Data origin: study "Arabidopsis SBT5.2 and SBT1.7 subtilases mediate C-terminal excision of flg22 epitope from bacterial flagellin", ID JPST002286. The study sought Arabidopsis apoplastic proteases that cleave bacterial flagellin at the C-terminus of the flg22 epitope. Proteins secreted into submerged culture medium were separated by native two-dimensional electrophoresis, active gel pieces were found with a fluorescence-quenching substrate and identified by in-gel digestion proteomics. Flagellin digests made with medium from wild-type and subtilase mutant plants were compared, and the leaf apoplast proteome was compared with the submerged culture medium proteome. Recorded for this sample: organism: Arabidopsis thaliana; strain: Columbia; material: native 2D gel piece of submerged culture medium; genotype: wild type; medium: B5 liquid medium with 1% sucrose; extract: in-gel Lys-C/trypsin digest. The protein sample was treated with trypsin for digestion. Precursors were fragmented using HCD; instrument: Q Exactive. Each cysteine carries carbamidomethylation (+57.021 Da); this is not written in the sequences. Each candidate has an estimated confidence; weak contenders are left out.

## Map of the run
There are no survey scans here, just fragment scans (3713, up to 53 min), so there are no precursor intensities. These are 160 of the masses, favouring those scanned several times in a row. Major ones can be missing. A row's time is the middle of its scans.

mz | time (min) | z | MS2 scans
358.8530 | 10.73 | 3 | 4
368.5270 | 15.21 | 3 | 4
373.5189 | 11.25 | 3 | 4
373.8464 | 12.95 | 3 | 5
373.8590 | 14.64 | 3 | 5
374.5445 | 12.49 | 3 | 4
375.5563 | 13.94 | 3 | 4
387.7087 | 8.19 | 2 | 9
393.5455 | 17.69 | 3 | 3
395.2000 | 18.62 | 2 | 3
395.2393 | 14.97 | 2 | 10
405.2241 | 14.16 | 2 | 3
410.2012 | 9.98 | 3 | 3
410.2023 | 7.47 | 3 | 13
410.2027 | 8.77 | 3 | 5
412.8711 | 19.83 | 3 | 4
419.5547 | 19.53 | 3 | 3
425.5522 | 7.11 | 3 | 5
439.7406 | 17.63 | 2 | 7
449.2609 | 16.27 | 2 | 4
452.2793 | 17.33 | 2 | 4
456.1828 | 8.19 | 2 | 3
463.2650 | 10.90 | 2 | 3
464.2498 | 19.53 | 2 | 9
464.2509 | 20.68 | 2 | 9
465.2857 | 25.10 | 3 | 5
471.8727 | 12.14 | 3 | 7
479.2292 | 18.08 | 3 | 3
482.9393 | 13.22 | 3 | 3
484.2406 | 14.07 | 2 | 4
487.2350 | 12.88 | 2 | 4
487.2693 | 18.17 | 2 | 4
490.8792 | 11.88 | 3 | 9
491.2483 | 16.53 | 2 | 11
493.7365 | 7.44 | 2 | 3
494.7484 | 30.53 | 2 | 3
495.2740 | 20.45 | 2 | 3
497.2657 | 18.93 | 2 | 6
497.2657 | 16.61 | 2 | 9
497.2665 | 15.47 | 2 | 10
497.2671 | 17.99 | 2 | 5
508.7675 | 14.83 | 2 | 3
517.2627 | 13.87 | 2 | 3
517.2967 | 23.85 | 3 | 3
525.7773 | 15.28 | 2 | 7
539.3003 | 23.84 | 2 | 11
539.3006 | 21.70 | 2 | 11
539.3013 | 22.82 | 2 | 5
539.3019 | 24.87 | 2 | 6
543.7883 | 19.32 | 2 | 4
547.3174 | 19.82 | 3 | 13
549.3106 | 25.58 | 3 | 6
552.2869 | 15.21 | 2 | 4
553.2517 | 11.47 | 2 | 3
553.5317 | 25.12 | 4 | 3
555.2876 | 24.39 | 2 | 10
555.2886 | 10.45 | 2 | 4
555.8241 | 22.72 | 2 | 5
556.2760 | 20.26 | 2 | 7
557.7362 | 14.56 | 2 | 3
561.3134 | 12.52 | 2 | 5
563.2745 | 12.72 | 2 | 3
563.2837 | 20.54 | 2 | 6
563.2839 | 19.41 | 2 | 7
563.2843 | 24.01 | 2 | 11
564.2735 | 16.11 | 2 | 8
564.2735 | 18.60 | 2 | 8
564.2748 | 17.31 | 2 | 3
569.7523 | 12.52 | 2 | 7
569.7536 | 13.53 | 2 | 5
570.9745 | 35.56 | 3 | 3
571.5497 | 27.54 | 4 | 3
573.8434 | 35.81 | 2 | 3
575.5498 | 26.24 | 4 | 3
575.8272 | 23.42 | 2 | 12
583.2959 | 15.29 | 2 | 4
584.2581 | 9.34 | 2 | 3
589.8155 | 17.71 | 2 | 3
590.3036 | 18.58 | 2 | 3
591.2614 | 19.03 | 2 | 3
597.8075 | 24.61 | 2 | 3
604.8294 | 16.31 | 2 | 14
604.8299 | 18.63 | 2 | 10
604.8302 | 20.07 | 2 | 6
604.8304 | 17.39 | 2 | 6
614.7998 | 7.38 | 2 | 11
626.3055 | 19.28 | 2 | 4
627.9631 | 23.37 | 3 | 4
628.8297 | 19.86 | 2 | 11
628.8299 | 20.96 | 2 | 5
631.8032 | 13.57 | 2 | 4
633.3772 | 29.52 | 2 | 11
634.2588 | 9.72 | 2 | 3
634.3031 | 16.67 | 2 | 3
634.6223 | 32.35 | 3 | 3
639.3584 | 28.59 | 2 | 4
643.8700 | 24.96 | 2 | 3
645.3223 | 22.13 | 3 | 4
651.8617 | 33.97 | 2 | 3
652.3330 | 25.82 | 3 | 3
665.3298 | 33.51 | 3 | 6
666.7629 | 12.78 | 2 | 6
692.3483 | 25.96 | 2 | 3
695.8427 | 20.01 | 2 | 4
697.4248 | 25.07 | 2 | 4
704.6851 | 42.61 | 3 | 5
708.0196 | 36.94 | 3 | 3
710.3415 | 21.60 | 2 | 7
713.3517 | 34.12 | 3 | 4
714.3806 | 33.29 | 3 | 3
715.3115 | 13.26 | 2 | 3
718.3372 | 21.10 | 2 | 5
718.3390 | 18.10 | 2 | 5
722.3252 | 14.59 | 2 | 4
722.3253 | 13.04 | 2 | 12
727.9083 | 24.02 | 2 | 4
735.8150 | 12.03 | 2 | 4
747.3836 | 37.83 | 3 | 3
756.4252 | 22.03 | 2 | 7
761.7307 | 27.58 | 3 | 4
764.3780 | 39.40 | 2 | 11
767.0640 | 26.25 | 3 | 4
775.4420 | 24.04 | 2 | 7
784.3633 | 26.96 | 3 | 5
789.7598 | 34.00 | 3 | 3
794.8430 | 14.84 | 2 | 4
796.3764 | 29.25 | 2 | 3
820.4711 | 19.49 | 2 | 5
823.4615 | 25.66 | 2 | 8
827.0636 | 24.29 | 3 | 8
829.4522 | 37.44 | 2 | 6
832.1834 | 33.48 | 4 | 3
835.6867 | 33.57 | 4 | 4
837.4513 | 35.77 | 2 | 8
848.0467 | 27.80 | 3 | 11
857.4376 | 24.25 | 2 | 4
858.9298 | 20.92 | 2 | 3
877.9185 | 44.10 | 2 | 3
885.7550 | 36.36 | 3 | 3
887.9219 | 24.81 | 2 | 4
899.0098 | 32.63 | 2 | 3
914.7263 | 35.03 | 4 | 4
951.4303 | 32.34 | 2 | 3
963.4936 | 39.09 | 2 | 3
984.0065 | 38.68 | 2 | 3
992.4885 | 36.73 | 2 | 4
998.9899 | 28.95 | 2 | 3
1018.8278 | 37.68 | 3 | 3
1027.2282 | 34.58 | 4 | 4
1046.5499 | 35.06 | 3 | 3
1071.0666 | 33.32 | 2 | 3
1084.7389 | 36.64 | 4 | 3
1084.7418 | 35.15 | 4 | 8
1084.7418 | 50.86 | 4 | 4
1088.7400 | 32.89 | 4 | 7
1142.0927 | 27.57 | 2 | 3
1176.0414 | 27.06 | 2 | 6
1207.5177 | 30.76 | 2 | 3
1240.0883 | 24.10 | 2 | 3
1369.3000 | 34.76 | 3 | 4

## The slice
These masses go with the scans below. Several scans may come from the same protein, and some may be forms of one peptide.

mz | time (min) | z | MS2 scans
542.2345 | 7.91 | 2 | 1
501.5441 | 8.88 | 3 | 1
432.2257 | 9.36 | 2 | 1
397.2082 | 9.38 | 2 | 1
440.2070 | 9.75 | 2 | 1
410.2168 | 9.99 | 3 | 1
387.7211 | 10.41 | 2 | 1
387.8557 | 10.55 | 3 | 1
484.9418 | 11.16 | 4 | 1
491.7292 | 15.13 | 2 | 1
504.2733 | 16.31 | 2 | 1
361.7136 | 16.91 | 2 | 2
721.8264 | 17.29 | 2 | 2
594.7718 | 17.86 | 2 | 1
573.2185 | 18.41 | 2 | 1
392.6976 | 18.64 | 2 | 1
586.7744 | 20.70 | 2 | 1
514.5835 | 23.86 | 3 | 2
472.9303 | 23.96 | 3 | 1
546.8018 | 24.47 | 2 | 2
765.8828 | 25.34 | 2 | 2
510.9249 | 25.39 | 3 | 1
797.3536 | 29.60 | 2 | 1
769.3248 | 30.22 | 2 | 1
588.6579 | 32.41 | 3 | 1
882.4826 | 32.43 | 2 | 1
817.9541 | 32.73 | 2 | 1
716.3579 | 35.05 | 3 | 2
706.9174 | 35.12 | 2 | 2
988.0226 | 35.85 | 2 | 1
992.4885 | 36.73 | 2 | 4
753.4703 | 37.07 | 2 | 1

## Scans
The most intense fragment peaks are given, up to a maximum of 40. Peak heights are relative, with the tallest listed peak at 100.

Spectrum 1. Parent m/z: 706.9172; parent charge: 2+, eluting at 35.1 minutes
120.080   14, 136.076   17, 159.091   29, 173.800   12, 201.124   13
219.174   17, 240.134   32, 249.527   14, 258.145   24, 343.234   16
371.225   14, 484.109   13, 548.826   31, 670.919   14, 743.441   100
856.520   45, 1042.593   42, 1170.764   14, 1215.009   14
What each peak is: 743.44 [y7] | 856.52 [y8] | 1042.59 [y9] | 201.12 [b2] | 258.15 [b3] | 371.23 [b4] | 240.13 [b3-H2O] | 343.23 [a4] | 159.09 [W immonium]
Proposed sequence: ISGLWLGGVELLR, probability 0.90

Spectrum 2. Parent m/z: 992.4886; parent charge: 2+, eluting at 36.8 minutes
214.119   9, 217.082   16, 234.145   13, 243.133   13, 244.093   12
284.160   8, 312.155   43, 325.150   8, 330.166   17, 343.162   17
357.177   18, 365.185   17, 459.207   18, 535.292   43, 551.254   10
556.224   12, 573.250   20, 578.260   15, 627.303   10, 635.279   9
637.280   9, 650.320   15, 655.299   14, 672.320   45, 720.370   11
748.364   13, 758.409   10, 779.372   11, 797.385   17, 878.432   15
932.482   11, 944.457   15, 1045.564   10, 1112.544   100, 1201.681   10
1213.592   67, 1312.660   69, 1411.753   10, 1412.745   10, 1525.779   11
What each peak is: 234.15 [y2] | 365.19 [y3] | 535.29 [y5] | 650.32 [y6] | 797.39 [y7] | 944.46 [y8] | 1112.54 [y10] | 1213.59 [y11] | 1312.66 [y12] | 1525.78 [y14] | 217.08 [b2] | 330.17 [b3] | 459.21 [b4] | 573.25 [b5] | 672.32 [b6] | 779.37 [y7-H2O] | 312.16 [b3-H2O] | 556.22 [b5-NH3] | 655.30 [b6-NH3] | 214.12 [internal NV] | 243.13 [internal IE] | 244.09 [internal EN] | 325.15 [internal ENV-H2O] | 343.16 [internal ENV] | 357.18 [internal IEN] | 578.26 [internal PAFFD] | 635.28 [internal PAFFDG]
Proposed sequence: DTIENVVTPAFFDGIMSK, probability 0.99

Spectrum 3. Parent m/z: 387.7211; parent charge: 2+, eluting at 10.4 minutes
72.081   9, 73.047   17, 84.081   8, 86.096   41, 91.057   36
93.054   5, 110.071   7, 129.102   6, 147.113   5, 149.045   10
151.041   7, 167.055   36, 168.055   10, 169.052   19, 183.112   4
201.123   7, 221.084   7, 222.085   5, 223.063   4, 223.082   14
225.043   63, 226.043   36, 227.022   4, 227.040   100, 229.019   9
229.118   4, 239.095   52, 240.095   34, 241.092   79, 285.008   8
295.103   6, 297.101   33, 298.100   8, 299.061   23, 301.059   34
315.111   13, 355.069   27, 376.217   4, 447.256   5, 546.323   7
What each peak is: 147.11 [y1] | 376.22 [y4] | 447.26 [y5] | 546.32 [y6] | 229.12 [b2] | 129.10 [y1-H2O] | 201.12 [a2] | 72.08 [V immonium] | 84.08 [K-NH3 immonium] | 86.10 [L/I immonium]
Proposed sequence: LDVAAGTK, probability 0.90

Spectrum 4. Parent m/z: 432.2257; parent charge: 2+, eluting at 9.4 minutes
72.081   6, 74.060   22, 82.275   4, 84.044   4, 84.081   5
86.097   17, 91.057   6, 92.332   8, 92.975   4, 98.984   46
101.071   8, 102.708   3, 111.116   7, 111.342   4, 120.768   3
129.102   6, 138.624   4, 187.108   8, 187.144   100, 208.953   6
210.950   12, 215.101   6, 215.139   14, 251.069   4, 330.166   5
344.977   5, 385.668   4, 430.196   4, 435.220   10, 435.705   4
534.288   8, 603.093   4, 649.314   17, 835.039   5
What each peak is: 435.22 [y4] | 534.29 [y5] | 649.31 [y6] | 215.14 [b2] | 330.17 [b3] | 129.10 [y1-H2O] | 74.06 [a1] | 187.14 [a2] | 187.11 [internal VS] | 215.10 [internal DV] | 72.08 [V immonium] | 84.08 [K-NH3 immonium] | 86.10 [L/I immonium]
Proposed sequence: TLDVSSNK, probability 0.90

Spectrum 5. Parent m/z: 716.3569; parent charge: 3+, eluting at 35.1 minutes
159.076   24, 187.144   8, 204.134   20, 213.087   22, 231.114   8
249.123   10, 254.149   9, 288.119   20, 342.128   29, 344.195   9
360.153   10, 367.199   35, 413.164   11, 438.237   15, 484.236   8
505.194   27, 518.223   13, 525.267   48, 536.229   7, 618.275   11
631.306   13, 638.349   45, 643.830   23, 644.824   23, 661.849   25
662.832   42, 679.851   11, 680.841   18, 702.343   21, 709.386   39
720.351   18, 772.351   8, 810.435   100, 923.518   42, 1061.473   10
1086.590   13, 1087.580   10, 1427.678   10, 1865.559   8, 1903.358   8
What each peak is: 204.13 [y2] | 367.20 [y3] | 438.24 [y4] | 525.27 [y5] | 638.35 [y6] | 709.39 [y7] | 810.44 [y8] | 923.52 [y9] | 1086.59 [y10] | 1427.68 [y13] | 159.08 [b2] | 288.12 [b3] | 536.23 [b5] | 720.35 [b7] | 1061.47 [b10] | 518.22 [b5-H2O] | 631.31 [b6-H2O] | 702.34 [b7-H2O] | 213.09 [internal PD] | 231.11 [internal FT-H2O] | 249.12 [internal FT] | 342.13 [internal PDE] | 413.16 [internal APDE] | 505.19 [internal PDEY] | 618.28 [internal PDEYI]
Proposed sequence: SAEFTLAPDEYITALSAYGK, probability 0.99

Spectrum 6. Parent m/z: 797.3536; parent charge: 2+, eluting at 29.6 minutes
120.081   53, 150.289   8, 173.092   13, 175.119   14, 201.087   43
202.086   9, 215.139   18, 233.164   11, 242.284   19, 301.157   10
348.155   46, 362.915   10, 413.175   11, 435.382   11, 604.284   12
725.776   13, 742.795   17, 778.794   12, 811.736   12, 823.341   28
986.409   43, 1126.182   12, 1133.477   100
What each peak is: 175.12 [y1] | 823.34 [y6] | 986.41 [y7] | 1133.48 [y8] | 201.09 [b2] | 348.16 [b3] | 173.09 [a2] | 120.08 [F immonium]
Proposed sequence: EAFIFYEECMVR, probability 0.99

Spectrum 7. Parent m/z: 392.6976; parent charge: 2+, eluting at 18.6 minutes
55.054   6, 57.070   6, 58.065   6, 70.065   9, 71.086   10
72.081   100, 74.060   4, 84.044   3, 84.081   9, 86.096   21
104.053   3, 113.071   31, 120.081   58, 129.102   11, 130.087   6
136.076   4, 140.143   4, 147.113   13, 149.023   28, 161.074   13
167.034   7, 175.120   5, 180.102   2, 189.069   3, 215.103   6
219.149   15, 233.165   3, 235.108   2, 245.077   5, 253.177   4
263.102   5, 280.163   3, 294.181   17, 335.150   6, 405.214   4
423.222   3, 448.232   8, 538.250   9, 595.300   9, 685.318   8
What each peak is: no assignments
Proposed sequence: none found

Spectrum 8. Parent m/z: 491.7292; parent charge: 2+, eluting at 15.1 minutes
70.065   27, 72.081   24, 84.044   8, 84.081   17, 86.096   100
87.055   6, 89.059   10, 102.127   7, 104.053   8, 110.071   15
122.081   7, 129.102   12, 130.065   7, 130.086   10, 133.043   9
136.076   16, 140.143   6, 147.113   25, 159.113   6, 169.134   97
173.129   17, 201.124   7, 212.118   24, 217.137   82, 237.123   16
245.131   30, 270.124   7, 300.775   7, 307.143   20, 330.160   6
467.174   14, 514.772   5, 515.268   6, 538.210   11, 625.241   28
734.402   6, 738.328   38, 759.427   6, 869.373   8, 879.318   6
What each peak is: 147.11 [y1] | 307.14 [y2] | 467.17 [y3] | 538.21 [y4] | 625.24 [y5] | 738.33 [y6] | 869.37 [y7] | 245.13 [b2] | 129.10 [y1-H2O] | 130.09 [y1-NH3] | 217.14 [a2] | 173.13 [internal LS-CO] | 201.12 [internal LS] | 84.08 [K-NH3 immonium] | 86.10 [L/I immonium] | 104.05 [M immonium] | 133.04 [C(cam) immonium]
Proposed sequence: LMLSACCK, probability 0.99

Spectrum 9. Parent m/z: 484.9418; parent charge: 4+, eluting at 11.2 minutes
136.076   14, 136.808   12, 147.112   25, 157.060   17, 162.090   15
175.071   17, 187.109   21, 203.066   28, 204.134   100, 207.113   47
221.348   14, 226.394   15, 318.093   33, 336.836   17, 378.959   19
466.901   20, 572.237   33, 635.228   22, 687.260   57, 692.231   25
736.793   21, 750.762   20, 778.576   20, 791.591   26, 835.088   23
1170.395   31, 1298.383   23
What each peak is: 147.11 [y1] | 204.13 [y2] | 572.24 [y10++] | 687.26 [y12++] | 736.79 [y13++] | 187.11 [y2-NH3] | 207.11 [a2] | 175.07 [internal SD-CO] | 203.07 [internal SD] | 318.09 [internal SDD]
Proposed sequence: FSDDVDDDRHDDDADGK, probability 0.90

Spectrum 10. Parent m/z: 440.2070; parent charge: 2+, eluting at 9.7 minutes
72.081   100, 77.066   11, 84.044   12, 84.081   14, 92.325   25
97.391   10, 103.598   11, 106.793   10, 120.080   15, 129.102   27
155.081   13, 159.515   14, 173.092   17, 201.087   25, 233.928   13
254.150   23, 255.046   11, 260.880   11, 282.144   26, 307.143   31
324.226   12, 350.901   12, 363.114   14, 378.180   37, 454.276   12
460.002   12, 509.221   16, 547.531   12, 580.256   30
What each peak is: 307.14 [y2] | 378.18 [y3] | 509.22 [y4] | 580.26 [y5] | 201.09 [b2] | 129.10 [y1-H2O] | 282.14 [b3-H2O] | 173.09 [a2] | 363.11 [internal MAC] | 72.08 [V immonium] | 84.04 [E-H2O immonium] | 84.08 [K-NH3 immonium]
Proposed sequence: EAVAMACK, probability 0.99

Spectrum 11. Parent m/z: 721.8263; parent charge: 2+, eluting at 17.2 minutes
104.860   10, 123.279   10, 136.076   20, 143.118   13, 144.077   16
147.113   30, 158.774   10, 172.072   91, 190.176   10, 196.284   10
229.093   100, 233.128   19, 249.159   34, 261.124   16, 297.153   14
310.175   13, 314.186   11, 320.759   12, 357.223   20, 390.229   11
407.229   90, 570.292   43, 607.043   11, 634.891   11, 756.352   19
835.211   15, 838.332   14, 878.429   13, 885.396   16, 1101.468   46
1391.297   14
What each peak is: 147.11 [y1] | 310.18 [y2] | 407.23 [y3] | 570.29 [y4] | 756.35 [y6] | 885.40 [y7] | 1101.47 [y9] | 172.07 [b2] | 229.09 [b3] | 144.08 [a2] | 233.13 [internal YP-CO] | 261.12 [internal YP] | 136.08 [Y immonium]
Proposed sequence: NGGIDTEADYPYK, probability 0.99

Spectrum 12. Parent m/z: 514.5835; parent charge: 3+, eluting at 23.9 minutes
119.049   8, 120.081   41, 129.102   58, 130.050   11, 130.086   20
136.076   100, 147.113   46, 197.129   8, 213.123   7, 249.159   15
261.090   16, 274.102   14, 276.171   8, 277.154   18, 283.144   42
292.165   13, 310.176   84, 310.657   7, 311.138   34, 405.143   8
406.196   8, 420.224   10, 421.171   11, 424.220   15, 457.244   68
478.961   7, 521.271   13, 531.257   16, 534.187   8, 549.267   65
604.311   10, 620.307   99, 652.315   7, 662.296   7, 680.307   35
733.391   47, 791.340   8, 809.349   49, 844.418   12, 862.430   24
What each peak is: 147.11 [y1] | 310.18 [y2] | 457.24 [y3] | 620.31 [y4] | 310.66 [y4++] | 733.39 [y5] | 862.43 [y6] | 276.17 [b2] | 420.22 [b4] | 549.27 [b5] | 680.31 [b6] | 809.35 [b7] | 129.10 [y1-H2O] | 130.09 [y1-NH3] | 292.17 [y2-H2O] | 844.42 [y6-H2O] | 531.26 [b5-H2O] | 662.30 [b6-H2O] | 791.34 [b7-H2O] | 521.27 [a5] | 652.32 [a6] | 249.16 [internal IY-CO] | 261.09 [internal EM] | 274.10 [internal SGE] | 277.15 [internal IY] | 283.14 [internal YF-CO] | 311.14 [internal YF] | 405.14 [internal SGEM] | 406.20 [internal EIY] | 421.17 [internal FSGE] | 424.22 [internal IYF] | 120.08 [F immonium] | 136.08 [Y immonium]
Proposed sequence: KFSGEMEIYFYK, probability 0.99

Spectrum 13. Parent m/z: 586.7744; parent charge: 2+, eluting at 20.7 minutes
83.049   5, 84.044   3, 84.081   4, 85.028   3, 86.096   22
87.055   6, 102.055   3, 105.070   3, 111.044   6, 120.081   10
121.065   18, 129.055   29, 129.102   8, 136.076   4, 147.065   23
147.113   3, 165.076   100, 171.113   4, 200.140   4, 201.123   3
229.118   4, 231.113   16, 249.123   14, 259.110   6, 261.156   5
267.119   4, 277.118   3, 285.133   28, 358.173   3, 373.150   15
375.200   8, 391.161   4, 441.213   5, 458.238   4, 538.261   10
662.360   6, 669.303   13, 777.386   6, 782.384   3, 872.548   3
What each peak is: 147.11 [y1] | 261.16 [y2] | 375.20 [y3] | 538.26 [y4] | 669.30 [y5] | 782.38 [y6] | 277.12 [b2] | 391.16 [b3] | 129.10 [y1-H2O] | 358.17 [y3-NH3] | 259.11 [b2-H2O] | 373.15 [b3-H2O] | 102.06 [a1] | 249.12 [a2] | 84.04 [E-H2O immonium] | 84.08 [K-NH3 immonium] | 86.10 [L/I immonium] | 87.06 [N immonium] | 120.08 [F immonium] | 136.08 [Y immonium]
Proposed sequence: EFNIMYNNK, probability 0.99

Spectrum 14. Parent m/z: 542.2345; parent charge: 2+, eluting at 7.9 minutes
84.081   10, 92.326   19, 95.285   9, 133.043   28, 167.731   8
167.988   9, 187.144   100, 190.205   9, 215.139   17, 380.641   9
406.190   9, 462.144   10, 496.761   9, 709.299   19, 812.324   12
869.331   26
What each peak is: 406.19 [y4] | 709.30 [y7] | 869.33 [y8] | 215.14 [b2] | 187.14 [a2] | 84.08 [K-NH3 immonium] | 133.04 [C(cam) immonium]
Proposed sequence: TLCSTDSDGK, probability 0.90

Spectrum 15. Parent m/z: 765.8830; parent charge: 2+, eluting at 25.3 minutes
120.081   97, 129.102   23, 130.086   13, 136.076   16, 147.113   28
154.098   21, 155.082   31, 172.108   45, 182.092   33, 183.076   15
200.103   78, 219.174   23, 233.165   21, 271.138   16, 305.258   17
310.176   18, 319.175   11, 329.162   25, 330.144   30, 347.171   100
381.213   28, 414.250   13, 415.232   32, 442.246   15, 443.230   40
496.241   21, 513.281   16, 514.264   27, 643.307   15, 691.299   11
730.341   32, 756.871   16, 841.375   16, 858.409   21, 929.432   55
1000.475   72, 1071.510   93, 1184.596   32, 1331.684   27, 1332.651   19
What each peak is: 147.11 [y1] | 310.18 [y2] | 381.21 [y3] | 496.24 [y4] | 643.31 [y5] | 730.34 [y6] | 929.43 [y8] | 1000.48 [y9] | 1071.51 [y10] | 1184.60 [y11] | 200.10 [b2] | 347.17 [b3] | 129.10 [y1-H2O] | 130.09 [y1-NH3] | 841.38 [y7-NH3] | 182.09 [b2-H2O] | 183.08 [b2-NH3] | 329.16 [b3-H2O] | 330.14 [b3-NH3] | 442.25 [b4-H2O] | 443.23 [b4-NH3] | 513.28 [b5-H2O] | 514.26 [b5-NH3] | 172.11 [a2] | 319.18 [a3] | 756.87 [precursor-H2O++] | 271.14 [internal AAQ] | 120.08 [F immonium] | 136.08 [Y immonium]
Proposed sequence: QAFIAAAQSFDAYK, probability 0.99

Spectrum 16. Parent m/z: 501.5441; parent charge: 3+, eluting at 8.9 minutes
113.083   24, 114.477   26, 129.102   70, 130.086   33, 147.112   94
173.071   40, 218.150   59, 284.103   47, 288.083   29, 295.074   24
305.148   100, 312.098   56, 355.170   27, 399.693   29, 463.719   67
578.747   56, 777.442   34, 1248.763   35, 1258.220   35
What each peak is: no assignments
Proposed sequence: unassigned

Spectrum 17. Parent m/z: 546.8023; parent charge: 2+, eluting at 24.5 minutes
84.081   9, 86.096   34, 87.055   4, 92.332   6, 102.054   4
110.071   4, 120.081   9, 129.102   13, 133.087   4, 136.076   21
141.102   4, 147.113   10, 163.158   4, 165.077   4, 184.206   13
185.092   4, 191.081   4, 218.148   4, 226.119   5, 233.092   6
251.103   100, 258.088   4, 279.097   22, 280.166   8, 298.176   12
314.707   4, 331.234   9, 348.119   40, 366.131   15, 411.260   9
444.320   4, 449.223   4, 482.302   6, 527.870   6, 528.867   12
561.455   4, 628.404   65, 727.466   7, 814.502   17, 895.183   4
What each peak is: 147.11 [y1] | 218.15 [y2] | 331.23 [y3] | 444.32 [y4] | 628.40 [y6] | 314.71 [y6++] | 727.47 [y7] | 814.50 [y8] | 279.10 [b2] | 366.13 [b3] | 129.10 [y1-H2O] | 348.12 [b3-H2O] | 251.10 [a2] | 185.09 [internal PS] | 280.17 [internal PSI-H2O] | 298.18 [internal PSI] | 411.26 [internal PSIL] | 84.08 [K-NH3 immonium] | 86.10 [L/I immonium] | 136.08 [Y immonium]
Proposed sequence: DYSVPSILAK, probability 0.99

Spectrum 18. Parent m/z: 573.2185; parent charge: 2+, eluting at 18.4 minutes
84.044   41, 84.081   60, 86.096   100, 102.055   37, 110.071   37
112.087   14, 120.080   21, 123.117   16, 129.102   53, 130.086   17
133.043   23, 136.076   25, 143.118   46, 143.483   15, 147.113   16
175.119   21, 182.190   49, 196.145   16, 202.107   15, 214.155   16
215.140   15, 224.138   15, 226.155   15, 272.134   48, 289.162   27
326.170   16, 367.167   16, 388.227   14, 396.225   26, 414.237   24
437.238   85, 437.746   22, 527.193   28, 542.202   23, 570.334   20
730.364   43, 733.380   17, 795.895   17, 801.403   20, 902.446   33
What each peak is: no assignments
Proposed sequence: unknown

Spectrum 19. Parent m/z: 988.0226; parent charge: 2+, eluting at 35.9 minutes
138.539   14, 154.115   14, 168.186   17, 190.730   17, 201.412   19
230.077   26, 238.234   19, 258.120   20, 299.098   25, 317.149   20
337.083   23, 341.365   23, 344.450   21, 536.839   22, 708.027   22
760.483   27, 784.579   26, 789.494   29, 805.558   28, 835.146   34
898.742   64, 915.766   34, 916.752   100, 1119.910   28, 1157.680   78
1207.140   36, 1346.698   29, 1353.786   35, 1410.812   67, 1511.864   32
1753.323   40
What each peak is: 1157.68 [y11] | 1353.79 [y13] | 1410.81 [y14] | 1511.86 [y15] | 230.08 [b2] | 299.10 [b3-H2O]
Proposed sequence: DNSFTGPVPASLLSLESLK, probability 0.90

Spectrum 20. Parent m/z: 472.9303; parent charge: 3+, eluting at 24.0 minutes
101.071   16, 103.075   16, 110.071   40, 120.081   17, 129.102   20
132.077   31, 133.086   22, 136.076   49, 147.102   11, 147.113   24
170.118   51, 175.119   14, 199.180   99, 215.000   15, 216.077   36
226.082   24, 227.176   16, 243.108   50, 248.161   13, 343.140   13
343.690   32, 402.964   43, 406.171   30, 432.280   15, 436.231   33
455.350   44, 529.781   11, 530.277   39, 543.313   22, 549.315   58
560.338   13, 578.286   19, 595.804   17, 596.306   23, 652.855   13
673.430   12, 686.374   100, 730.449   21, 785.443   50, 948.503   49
What each peak is: 175.12 [y1] | 436.23 [y3] | 549.32 [y4] | 686.37 [y5] | 343.69 [y5++] | 785.44 [y6] | 948.50 [y7] | 595.80 [y9++] | 227.18 [b2] | 530.28 [y8-NH3++] | 199.18 [a2] | 243.11 [internal NQ] | 406.17 [internal NQY] | 101.07 [Q immonium] | 110.07 [H immonium] | 120.08 [F immonium] | 136.08 [Y immonium] | 596.31 [y9++ iso1]
Proposed sequence: LLNQYVHLNFR, probability 0.99

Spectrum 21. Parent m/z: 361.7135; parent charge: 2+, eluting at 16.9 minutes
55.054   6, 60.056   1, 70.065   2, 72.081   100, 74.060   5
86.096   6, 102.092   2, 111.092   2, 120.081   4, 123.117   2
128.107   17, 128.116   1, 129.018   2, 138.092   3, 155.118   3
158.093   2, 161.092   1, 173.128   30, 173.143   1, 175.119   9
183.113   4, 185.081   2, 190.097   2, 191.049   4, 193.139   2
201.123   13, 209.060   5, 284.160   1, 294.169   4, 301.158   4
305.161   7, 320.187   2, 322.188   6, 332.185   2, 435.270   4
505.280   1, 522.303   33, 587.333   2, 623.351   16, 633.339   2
What each peak is: no assignments
Proposed sequence: no peptide assigned

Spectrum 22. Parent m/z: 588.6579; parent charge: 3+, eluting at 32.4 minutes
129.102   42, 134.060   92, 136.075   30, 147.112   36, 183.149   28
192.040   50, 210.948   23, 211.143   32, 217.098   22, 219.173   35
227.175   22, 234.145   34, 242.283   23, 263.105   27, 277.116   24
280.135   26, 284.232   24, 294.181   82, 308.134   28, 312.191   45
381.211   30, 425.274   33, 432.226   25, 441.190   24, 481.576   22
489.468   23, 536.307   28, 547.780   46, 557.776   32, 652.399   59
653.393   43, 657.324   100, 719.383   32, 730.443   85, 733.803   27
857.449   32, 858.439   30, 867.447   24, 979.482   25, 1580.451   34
What each peak is: 147.11 [y1] | 234.15 [y2] | 381.21 [y3] | 657.32 [y5] | 857.45 [y7] | 312.19 [b3] | 425.27 [b4] | 652.40 [b6] | 129.10 [y1-H2O] | 547.78 [y10-H2O++] | 294.18 [b3-H2O]
Proposed sequence: TPLLINPGTTVFEFSK, probability 0.99

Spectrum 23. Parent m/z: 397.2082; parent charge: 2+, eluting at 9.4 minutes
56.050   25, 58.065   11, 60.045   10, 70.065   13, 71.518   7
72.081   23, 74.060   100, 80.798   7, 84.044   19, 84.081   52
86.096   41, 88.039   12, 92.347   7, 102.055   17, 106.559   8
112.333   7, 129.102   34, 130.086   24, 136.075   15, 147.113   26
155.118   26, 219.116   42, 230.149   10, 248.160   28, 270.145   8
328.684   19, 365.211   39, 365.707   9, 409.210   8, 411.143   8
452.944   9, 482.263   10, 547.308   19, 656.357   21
What each peak is: no assignments
Proposed sequence: unknown

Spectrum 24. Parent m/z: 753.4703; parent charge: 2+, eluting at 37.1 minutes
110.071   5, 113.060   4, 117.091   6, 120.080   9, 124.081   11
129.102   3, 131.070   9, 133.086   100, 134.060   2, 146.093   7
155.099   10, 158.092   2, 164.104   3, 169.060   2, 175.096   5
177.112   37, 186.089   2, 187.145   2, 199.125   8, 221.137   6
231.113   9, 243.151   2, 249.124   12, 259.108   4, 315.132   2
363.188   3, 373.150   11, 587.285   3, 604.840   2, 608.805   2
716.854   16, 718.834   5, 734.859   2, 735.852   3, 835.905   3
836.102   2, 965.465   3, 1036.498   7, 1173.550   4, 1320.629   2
What each peak is: no assignments
Proposed sequence: not identified

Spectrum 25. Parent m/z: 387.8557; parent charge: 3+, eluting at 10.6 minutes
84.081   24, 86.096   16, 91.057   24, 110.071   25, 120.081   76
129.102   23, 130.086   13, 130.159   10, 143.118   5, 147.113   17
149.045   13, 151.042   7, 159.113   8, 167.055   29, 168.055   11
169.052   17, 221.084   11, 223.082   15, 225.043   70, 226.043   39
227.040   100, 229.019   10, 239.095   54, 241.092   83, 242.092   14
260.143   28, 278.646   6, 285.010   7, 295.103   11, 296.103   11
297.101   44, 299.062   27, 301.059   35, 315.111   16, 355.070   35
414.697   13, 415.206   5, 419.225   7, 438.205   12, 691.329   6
What each peak is: 147.11 [y1] | 691.33 [y6] | 414.70 [y7++] | 129.10 [y1-H2O] | 130.09 [y1-NH3] | 84.08 [K-NH3 immonium] | 110.07 [H immonium] | 120.08 [F immonium]
Proposed sequence: FSVHNAETEK, probability 0.90

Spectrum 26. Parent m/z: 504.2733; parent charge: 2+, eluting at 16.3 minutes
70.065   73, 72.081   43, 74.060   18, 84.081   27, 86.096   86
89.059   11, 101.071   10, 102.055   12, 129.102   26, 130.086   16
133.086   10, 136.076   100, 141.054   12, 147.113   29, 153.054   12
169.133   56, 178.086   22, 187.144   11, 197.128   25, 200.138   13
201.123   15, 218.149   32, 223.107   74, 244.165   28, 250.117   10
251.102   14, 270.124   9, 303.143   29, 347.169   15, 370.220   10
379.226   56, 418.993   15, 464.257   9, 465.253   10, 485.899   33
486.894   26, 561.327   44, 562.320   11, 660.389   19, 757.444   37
What each peak is: 147.11 [y1] | 218.15 [y2] | 561.33 [y5] | 660.39 [y6] | 757.44 [y7] | 379.23 [y7++] | 251.10 [b2] | 129.10 [y1-H2O] | 130.09 [y1-NH3] | 200.14 [y2-H2O] | 201.12 [y2-NH3] | 370.22 [y7-H2O++] | 223.11 [a2] | 169.13 [internal PV-CO] | 197.13 [internal PV] | 70.07 [P immonium] | 72.08 [V immonium] | 74.06 [T immonium] | 84.08 [K-NH3 immonium] | 86.10 [L/I immonium] | 102.06 [E immonium] | 136.08 [Y immonium]
Proposed sequence: YSPVTLEAK, probability 0.99

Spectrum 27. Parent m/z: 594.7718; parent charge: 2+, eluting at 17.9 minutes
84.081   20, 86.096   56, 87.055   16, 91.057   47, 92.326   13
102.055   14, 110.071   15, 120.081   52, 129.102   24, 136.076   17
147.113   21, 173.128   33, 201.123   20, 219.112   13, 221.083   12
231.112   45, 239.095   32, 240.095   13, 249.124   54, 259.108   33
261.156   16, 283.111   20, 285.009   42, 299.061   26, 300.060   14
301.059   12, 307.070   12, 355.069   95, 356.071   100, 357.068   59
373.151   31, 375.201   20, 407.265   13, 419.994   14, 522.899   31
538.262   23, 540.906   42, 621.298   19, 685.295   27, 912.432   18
Against scan 13, this peptide measures about 15.99 Da heavier. Recurring here: scan 13's y1, y2, y3 and y4. Shifted by that mass: scan 13's y5 to 685.30.
What each peak is: 147.11 [y1] | 261.16 [y2] | 375.20 [y3] | 538.26 [y4] | 685.30 [y5] | 912.43 [y7] | 129.10 [y1-H2O] | 621.30 [y5-CH4SO] | 259.11 [b2-H2O] | 373.15 [b3-H2O] | 102.06 [a1] | 249.12 [a2] | 84.08 [K-NH3 immonium] | 86.10 [L/I immonium] | 87.06 [N immonium] | 120.08 [F immonium] | 136.08 [Y immonium]
Proposed sequence: EFNIM(+15.99)YNNK, probability 0.99

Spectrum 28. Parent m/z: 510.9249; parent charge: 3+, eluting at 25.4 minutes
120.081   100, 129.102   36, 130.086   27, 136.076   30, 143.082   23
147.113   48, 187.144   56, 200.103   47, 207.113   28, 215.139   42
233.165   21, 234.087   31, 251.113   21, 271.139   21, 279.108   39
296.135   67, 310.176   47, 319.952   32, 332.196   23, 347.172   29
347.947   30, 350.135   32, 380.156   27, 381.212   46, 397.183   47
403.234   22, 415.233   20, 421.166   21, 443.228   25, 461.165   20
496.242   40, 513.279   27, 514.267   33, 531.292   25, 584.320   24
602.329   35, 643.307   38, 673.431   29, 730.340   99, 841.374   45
The same neutral mass as scan 15, at another charge and at about the same time. Recurring here: that scan's b2, b3, y1, y2, y3, y4, y5 and y6.
What each peak is: 147.11 [y1] | 310.18 [y2] | 381.21 [y3] | 496.24 [y4] | 643.31 [y5] | 730.34 [y6] | 200.10 [b2] | 347.17 [b3] | 531.29 [b5] | 602.33 [b6] | 129.10 [y1-H2O] | 130.09 [y1-NH3] | 841.37 [y7-NH3] | 443.23 [b4-NH3] | 513.28 [b5-H2O] | 514.27 [b5-NH3] | 584.32 [b6-H2O] | 143.08 [internal AA] | 271.14 [internal AAQ] | 332.20 [internal AFI] | 350.14 [internal SFD] | 403.23 [internal AFIA] | 120.08 [F immonium] | 136.08 [Y immonium]
Proposed sequence: QAFIAAAQSFDAYK, probability 0.99

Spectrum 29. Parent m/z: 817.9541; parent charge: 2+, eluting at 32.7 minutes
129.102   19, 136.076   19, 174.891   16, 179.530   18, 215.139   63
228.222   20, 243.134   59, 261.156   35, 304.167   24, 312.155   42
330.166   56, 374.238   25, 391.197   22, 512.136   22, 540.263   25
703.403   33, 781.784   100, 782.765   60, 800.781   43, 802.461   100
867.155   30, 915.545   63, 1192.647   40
What each peak is: 261.16 [y3] | 374.24 [y4] | 703.40 [y7] | 802.46 [y8] | 915.55 [y9] | 1192.65 [y11] | 243.13 [b2] | 330.17 [b3] | 129.10 [y1-H2O] | 312.16 [b3-H2O] | 540.26 [b5-NH3] | 215.14 [a2] | 391.20 [internal LNY] | 136.08 [Y immonium]
Proposed sequence: LESLNYIVTVELGGK, probability 0.99

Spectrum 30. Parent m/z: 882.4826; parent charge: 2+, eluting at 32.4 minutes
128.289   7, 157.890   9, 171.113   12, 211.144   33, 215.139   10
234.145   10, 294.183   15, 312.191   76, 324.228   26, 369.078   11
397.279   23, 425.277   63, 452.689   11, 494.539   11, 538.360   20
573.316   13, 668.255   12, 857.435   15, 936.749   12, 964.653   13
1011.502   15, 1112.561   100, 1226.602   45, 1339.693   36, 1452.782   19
Same neutral mass as scan 22, at another charge and at about the same time. The peaks in common include scan 22's b3, b4, y2 and y7.
What each peak is: 234.15 [y2] | 857.44 [y7] | 1112.56 [y10] | 1226.60 [y11] | 1339.69 [y12] | 1452.78 [y13] | 312.19 [b3] | 425.28 [b4] | 538.36 [b5] | 294.18 [b3-H2O] | 171.11 [a2] | 397.28 [a4] | 211.14 [internal PL] | 324.23 [internal PLL]
Proposed sequence: TPLLINPGTTVFEFSK, probability 0.90

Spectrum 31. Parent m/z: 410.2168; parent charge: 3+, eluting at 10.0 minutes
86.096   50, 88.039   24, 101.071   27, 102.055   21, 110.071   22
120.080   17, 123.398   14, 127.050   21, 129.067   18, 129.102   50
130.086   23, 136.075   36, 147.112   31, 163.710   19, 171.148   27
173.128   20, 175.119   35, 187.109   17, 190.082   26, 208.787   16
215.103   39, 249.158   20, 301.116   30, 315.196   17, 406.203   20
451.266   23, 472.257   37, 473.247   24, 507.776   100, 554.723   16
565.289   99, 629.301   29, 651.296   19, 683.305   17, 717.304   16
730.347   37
What each peak is: no assignments
Proposed sequence: none found

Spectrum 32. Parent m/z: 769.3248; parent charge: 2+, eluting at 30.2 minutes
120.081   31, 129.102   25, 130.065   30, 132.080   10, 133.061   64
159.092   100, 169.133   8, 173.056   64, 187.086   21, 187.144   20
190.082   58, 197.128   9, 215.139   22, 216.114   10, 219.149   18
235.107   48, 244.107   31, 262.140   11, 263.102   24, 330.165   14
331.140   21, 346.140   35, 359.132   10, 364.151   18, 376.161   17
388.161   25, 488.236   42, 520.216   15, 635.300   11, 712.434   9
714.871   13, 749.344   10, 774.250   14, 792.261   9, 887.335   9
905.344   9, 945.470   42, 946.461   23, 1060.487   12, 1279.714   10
What each peak is: no assignments
Proposed sequence: not identified
Some peaks fit a peptide that may have been co-isolated: DFTLDPVNFPEDK, charge 2, m/z 768.86; its peaks: 262.14 [y2] | 263.10 [b2] | 364.15 [b3] | 488.24 [y4] | 635.30 [y5] | 749.34 [y6] | 945.47 [y8]

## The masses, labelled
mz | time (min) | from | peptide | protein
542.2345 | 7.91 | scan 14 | TLCSTDSDGK | Pathogenesis-related thaumatin superfamily protein (A0A654EBE0)
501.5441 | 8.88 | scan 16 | no label | -
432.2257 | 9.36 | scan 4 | TLDVSSNK | TMK1
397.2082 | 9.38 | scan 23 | no label | -
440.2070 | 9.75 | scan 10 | EAVAMACK | Pathogenesis-related thaumatin superfamily protein (A0A654EBE0)
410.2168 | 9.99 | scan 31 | no label | -
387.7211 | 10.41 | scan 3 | LDVAAGTK | OSM34
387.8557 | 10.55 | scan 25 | FSVHNAETEK | EBM
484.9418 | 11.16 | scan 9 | FSDDVDDDRHDDDADGK | BXL6
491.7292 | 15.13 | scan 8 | LMLSACCK | BXL6
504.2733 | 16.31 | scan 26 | YSPVTLEAK | NUDT3
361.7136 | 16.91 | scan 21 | no label | -
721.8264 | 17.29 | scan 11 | NGGIDTEADYPYK | RD21B
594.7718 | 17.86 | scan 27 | EFNIM(+15.99)YNNK | IOS1
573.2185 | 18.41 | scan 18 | no label | -
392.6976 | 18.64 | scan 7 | no label | -
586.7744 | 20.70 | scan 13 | EFNIMYNNK | IOS1
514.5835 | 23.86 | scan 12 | KFSGEMEIYFYK | KTI7
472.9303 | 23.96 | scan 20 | LLNQYVHLNFR | EBM
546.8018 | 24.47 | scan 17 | DYSVPSILAK | Eukaryotic aspartyl protease family protein (Q84WU7)
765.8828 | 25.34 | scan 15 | QAFIAAAQSFDAYK | At2g43620
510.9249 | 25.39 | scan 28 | QAFIAAAQSFDAYK | At2g43620
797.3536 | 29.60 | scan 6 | EAFIFYEECMVR | CRRSP4
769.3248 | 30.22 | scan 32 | no label | -
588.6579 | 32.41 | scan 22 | TPLLINPGTTVFEFSK | hypothetical protein (A0A7G2DQB0)
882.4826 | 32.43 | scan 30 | TPLLINPGTTVFEFSK | hypothetical protein (A0A7G2DQB0)
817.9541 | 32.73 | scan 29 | LESLNYIVTVELGGK | Putative aspartyl protease (Q8L9B3)
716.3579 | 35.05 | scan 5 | SAEFTLAPDEYITALSAYGK | JAL34
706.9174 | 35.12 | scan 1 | ISGLWLGGVELLR | hypothetical protein (A0A7G2F7C9)
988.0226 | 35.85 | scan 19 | DNSFTGPVPASLLSLESLK | TMK1
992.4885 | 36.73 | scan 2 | DTIENVVTPAFFDGIMSK | At2g43620
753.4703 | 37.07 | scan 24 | no label | -

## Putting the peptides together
- Scans 2, 15 and 28: 2 peptides of Endochitinase At2g43620 (At2g43620, O22841, Arabidopsis thaliana). These scans cover residues 88-105 and 119-132 of its 283 residues.
- Scans 4 and 19: 2 peptides of Receptor protein kinase TMK1 (TMK1, P43298, Arabidopsis thaliana). These scans cover residues 264-282 and 414-421 of its 942 residues.
- Scans 8 and 9: 2 peptides of Probable beta-D-xylosidase 6 (BXL6, Q9LXA8, Arabidopsis thaliana). These scans cover residues 203-227 of its 792 residues.
- Scans 10 and 14: 2 peptides of Pathogenesis-related thaumatin superfamily protein (At1g20030, A0A654EBE0, Arabidopsis thaliana). These scans cover residues 74-83 and 173-180 of its 316 residues.
- Scans 20 and 25: 2 peptides of Mannosylglycoprotein endo-beta-mannosidase (EBM, Q75W54, Arabidopsis thaliana). These scans cover residues 97-107 and 879-888 of its 944 residues.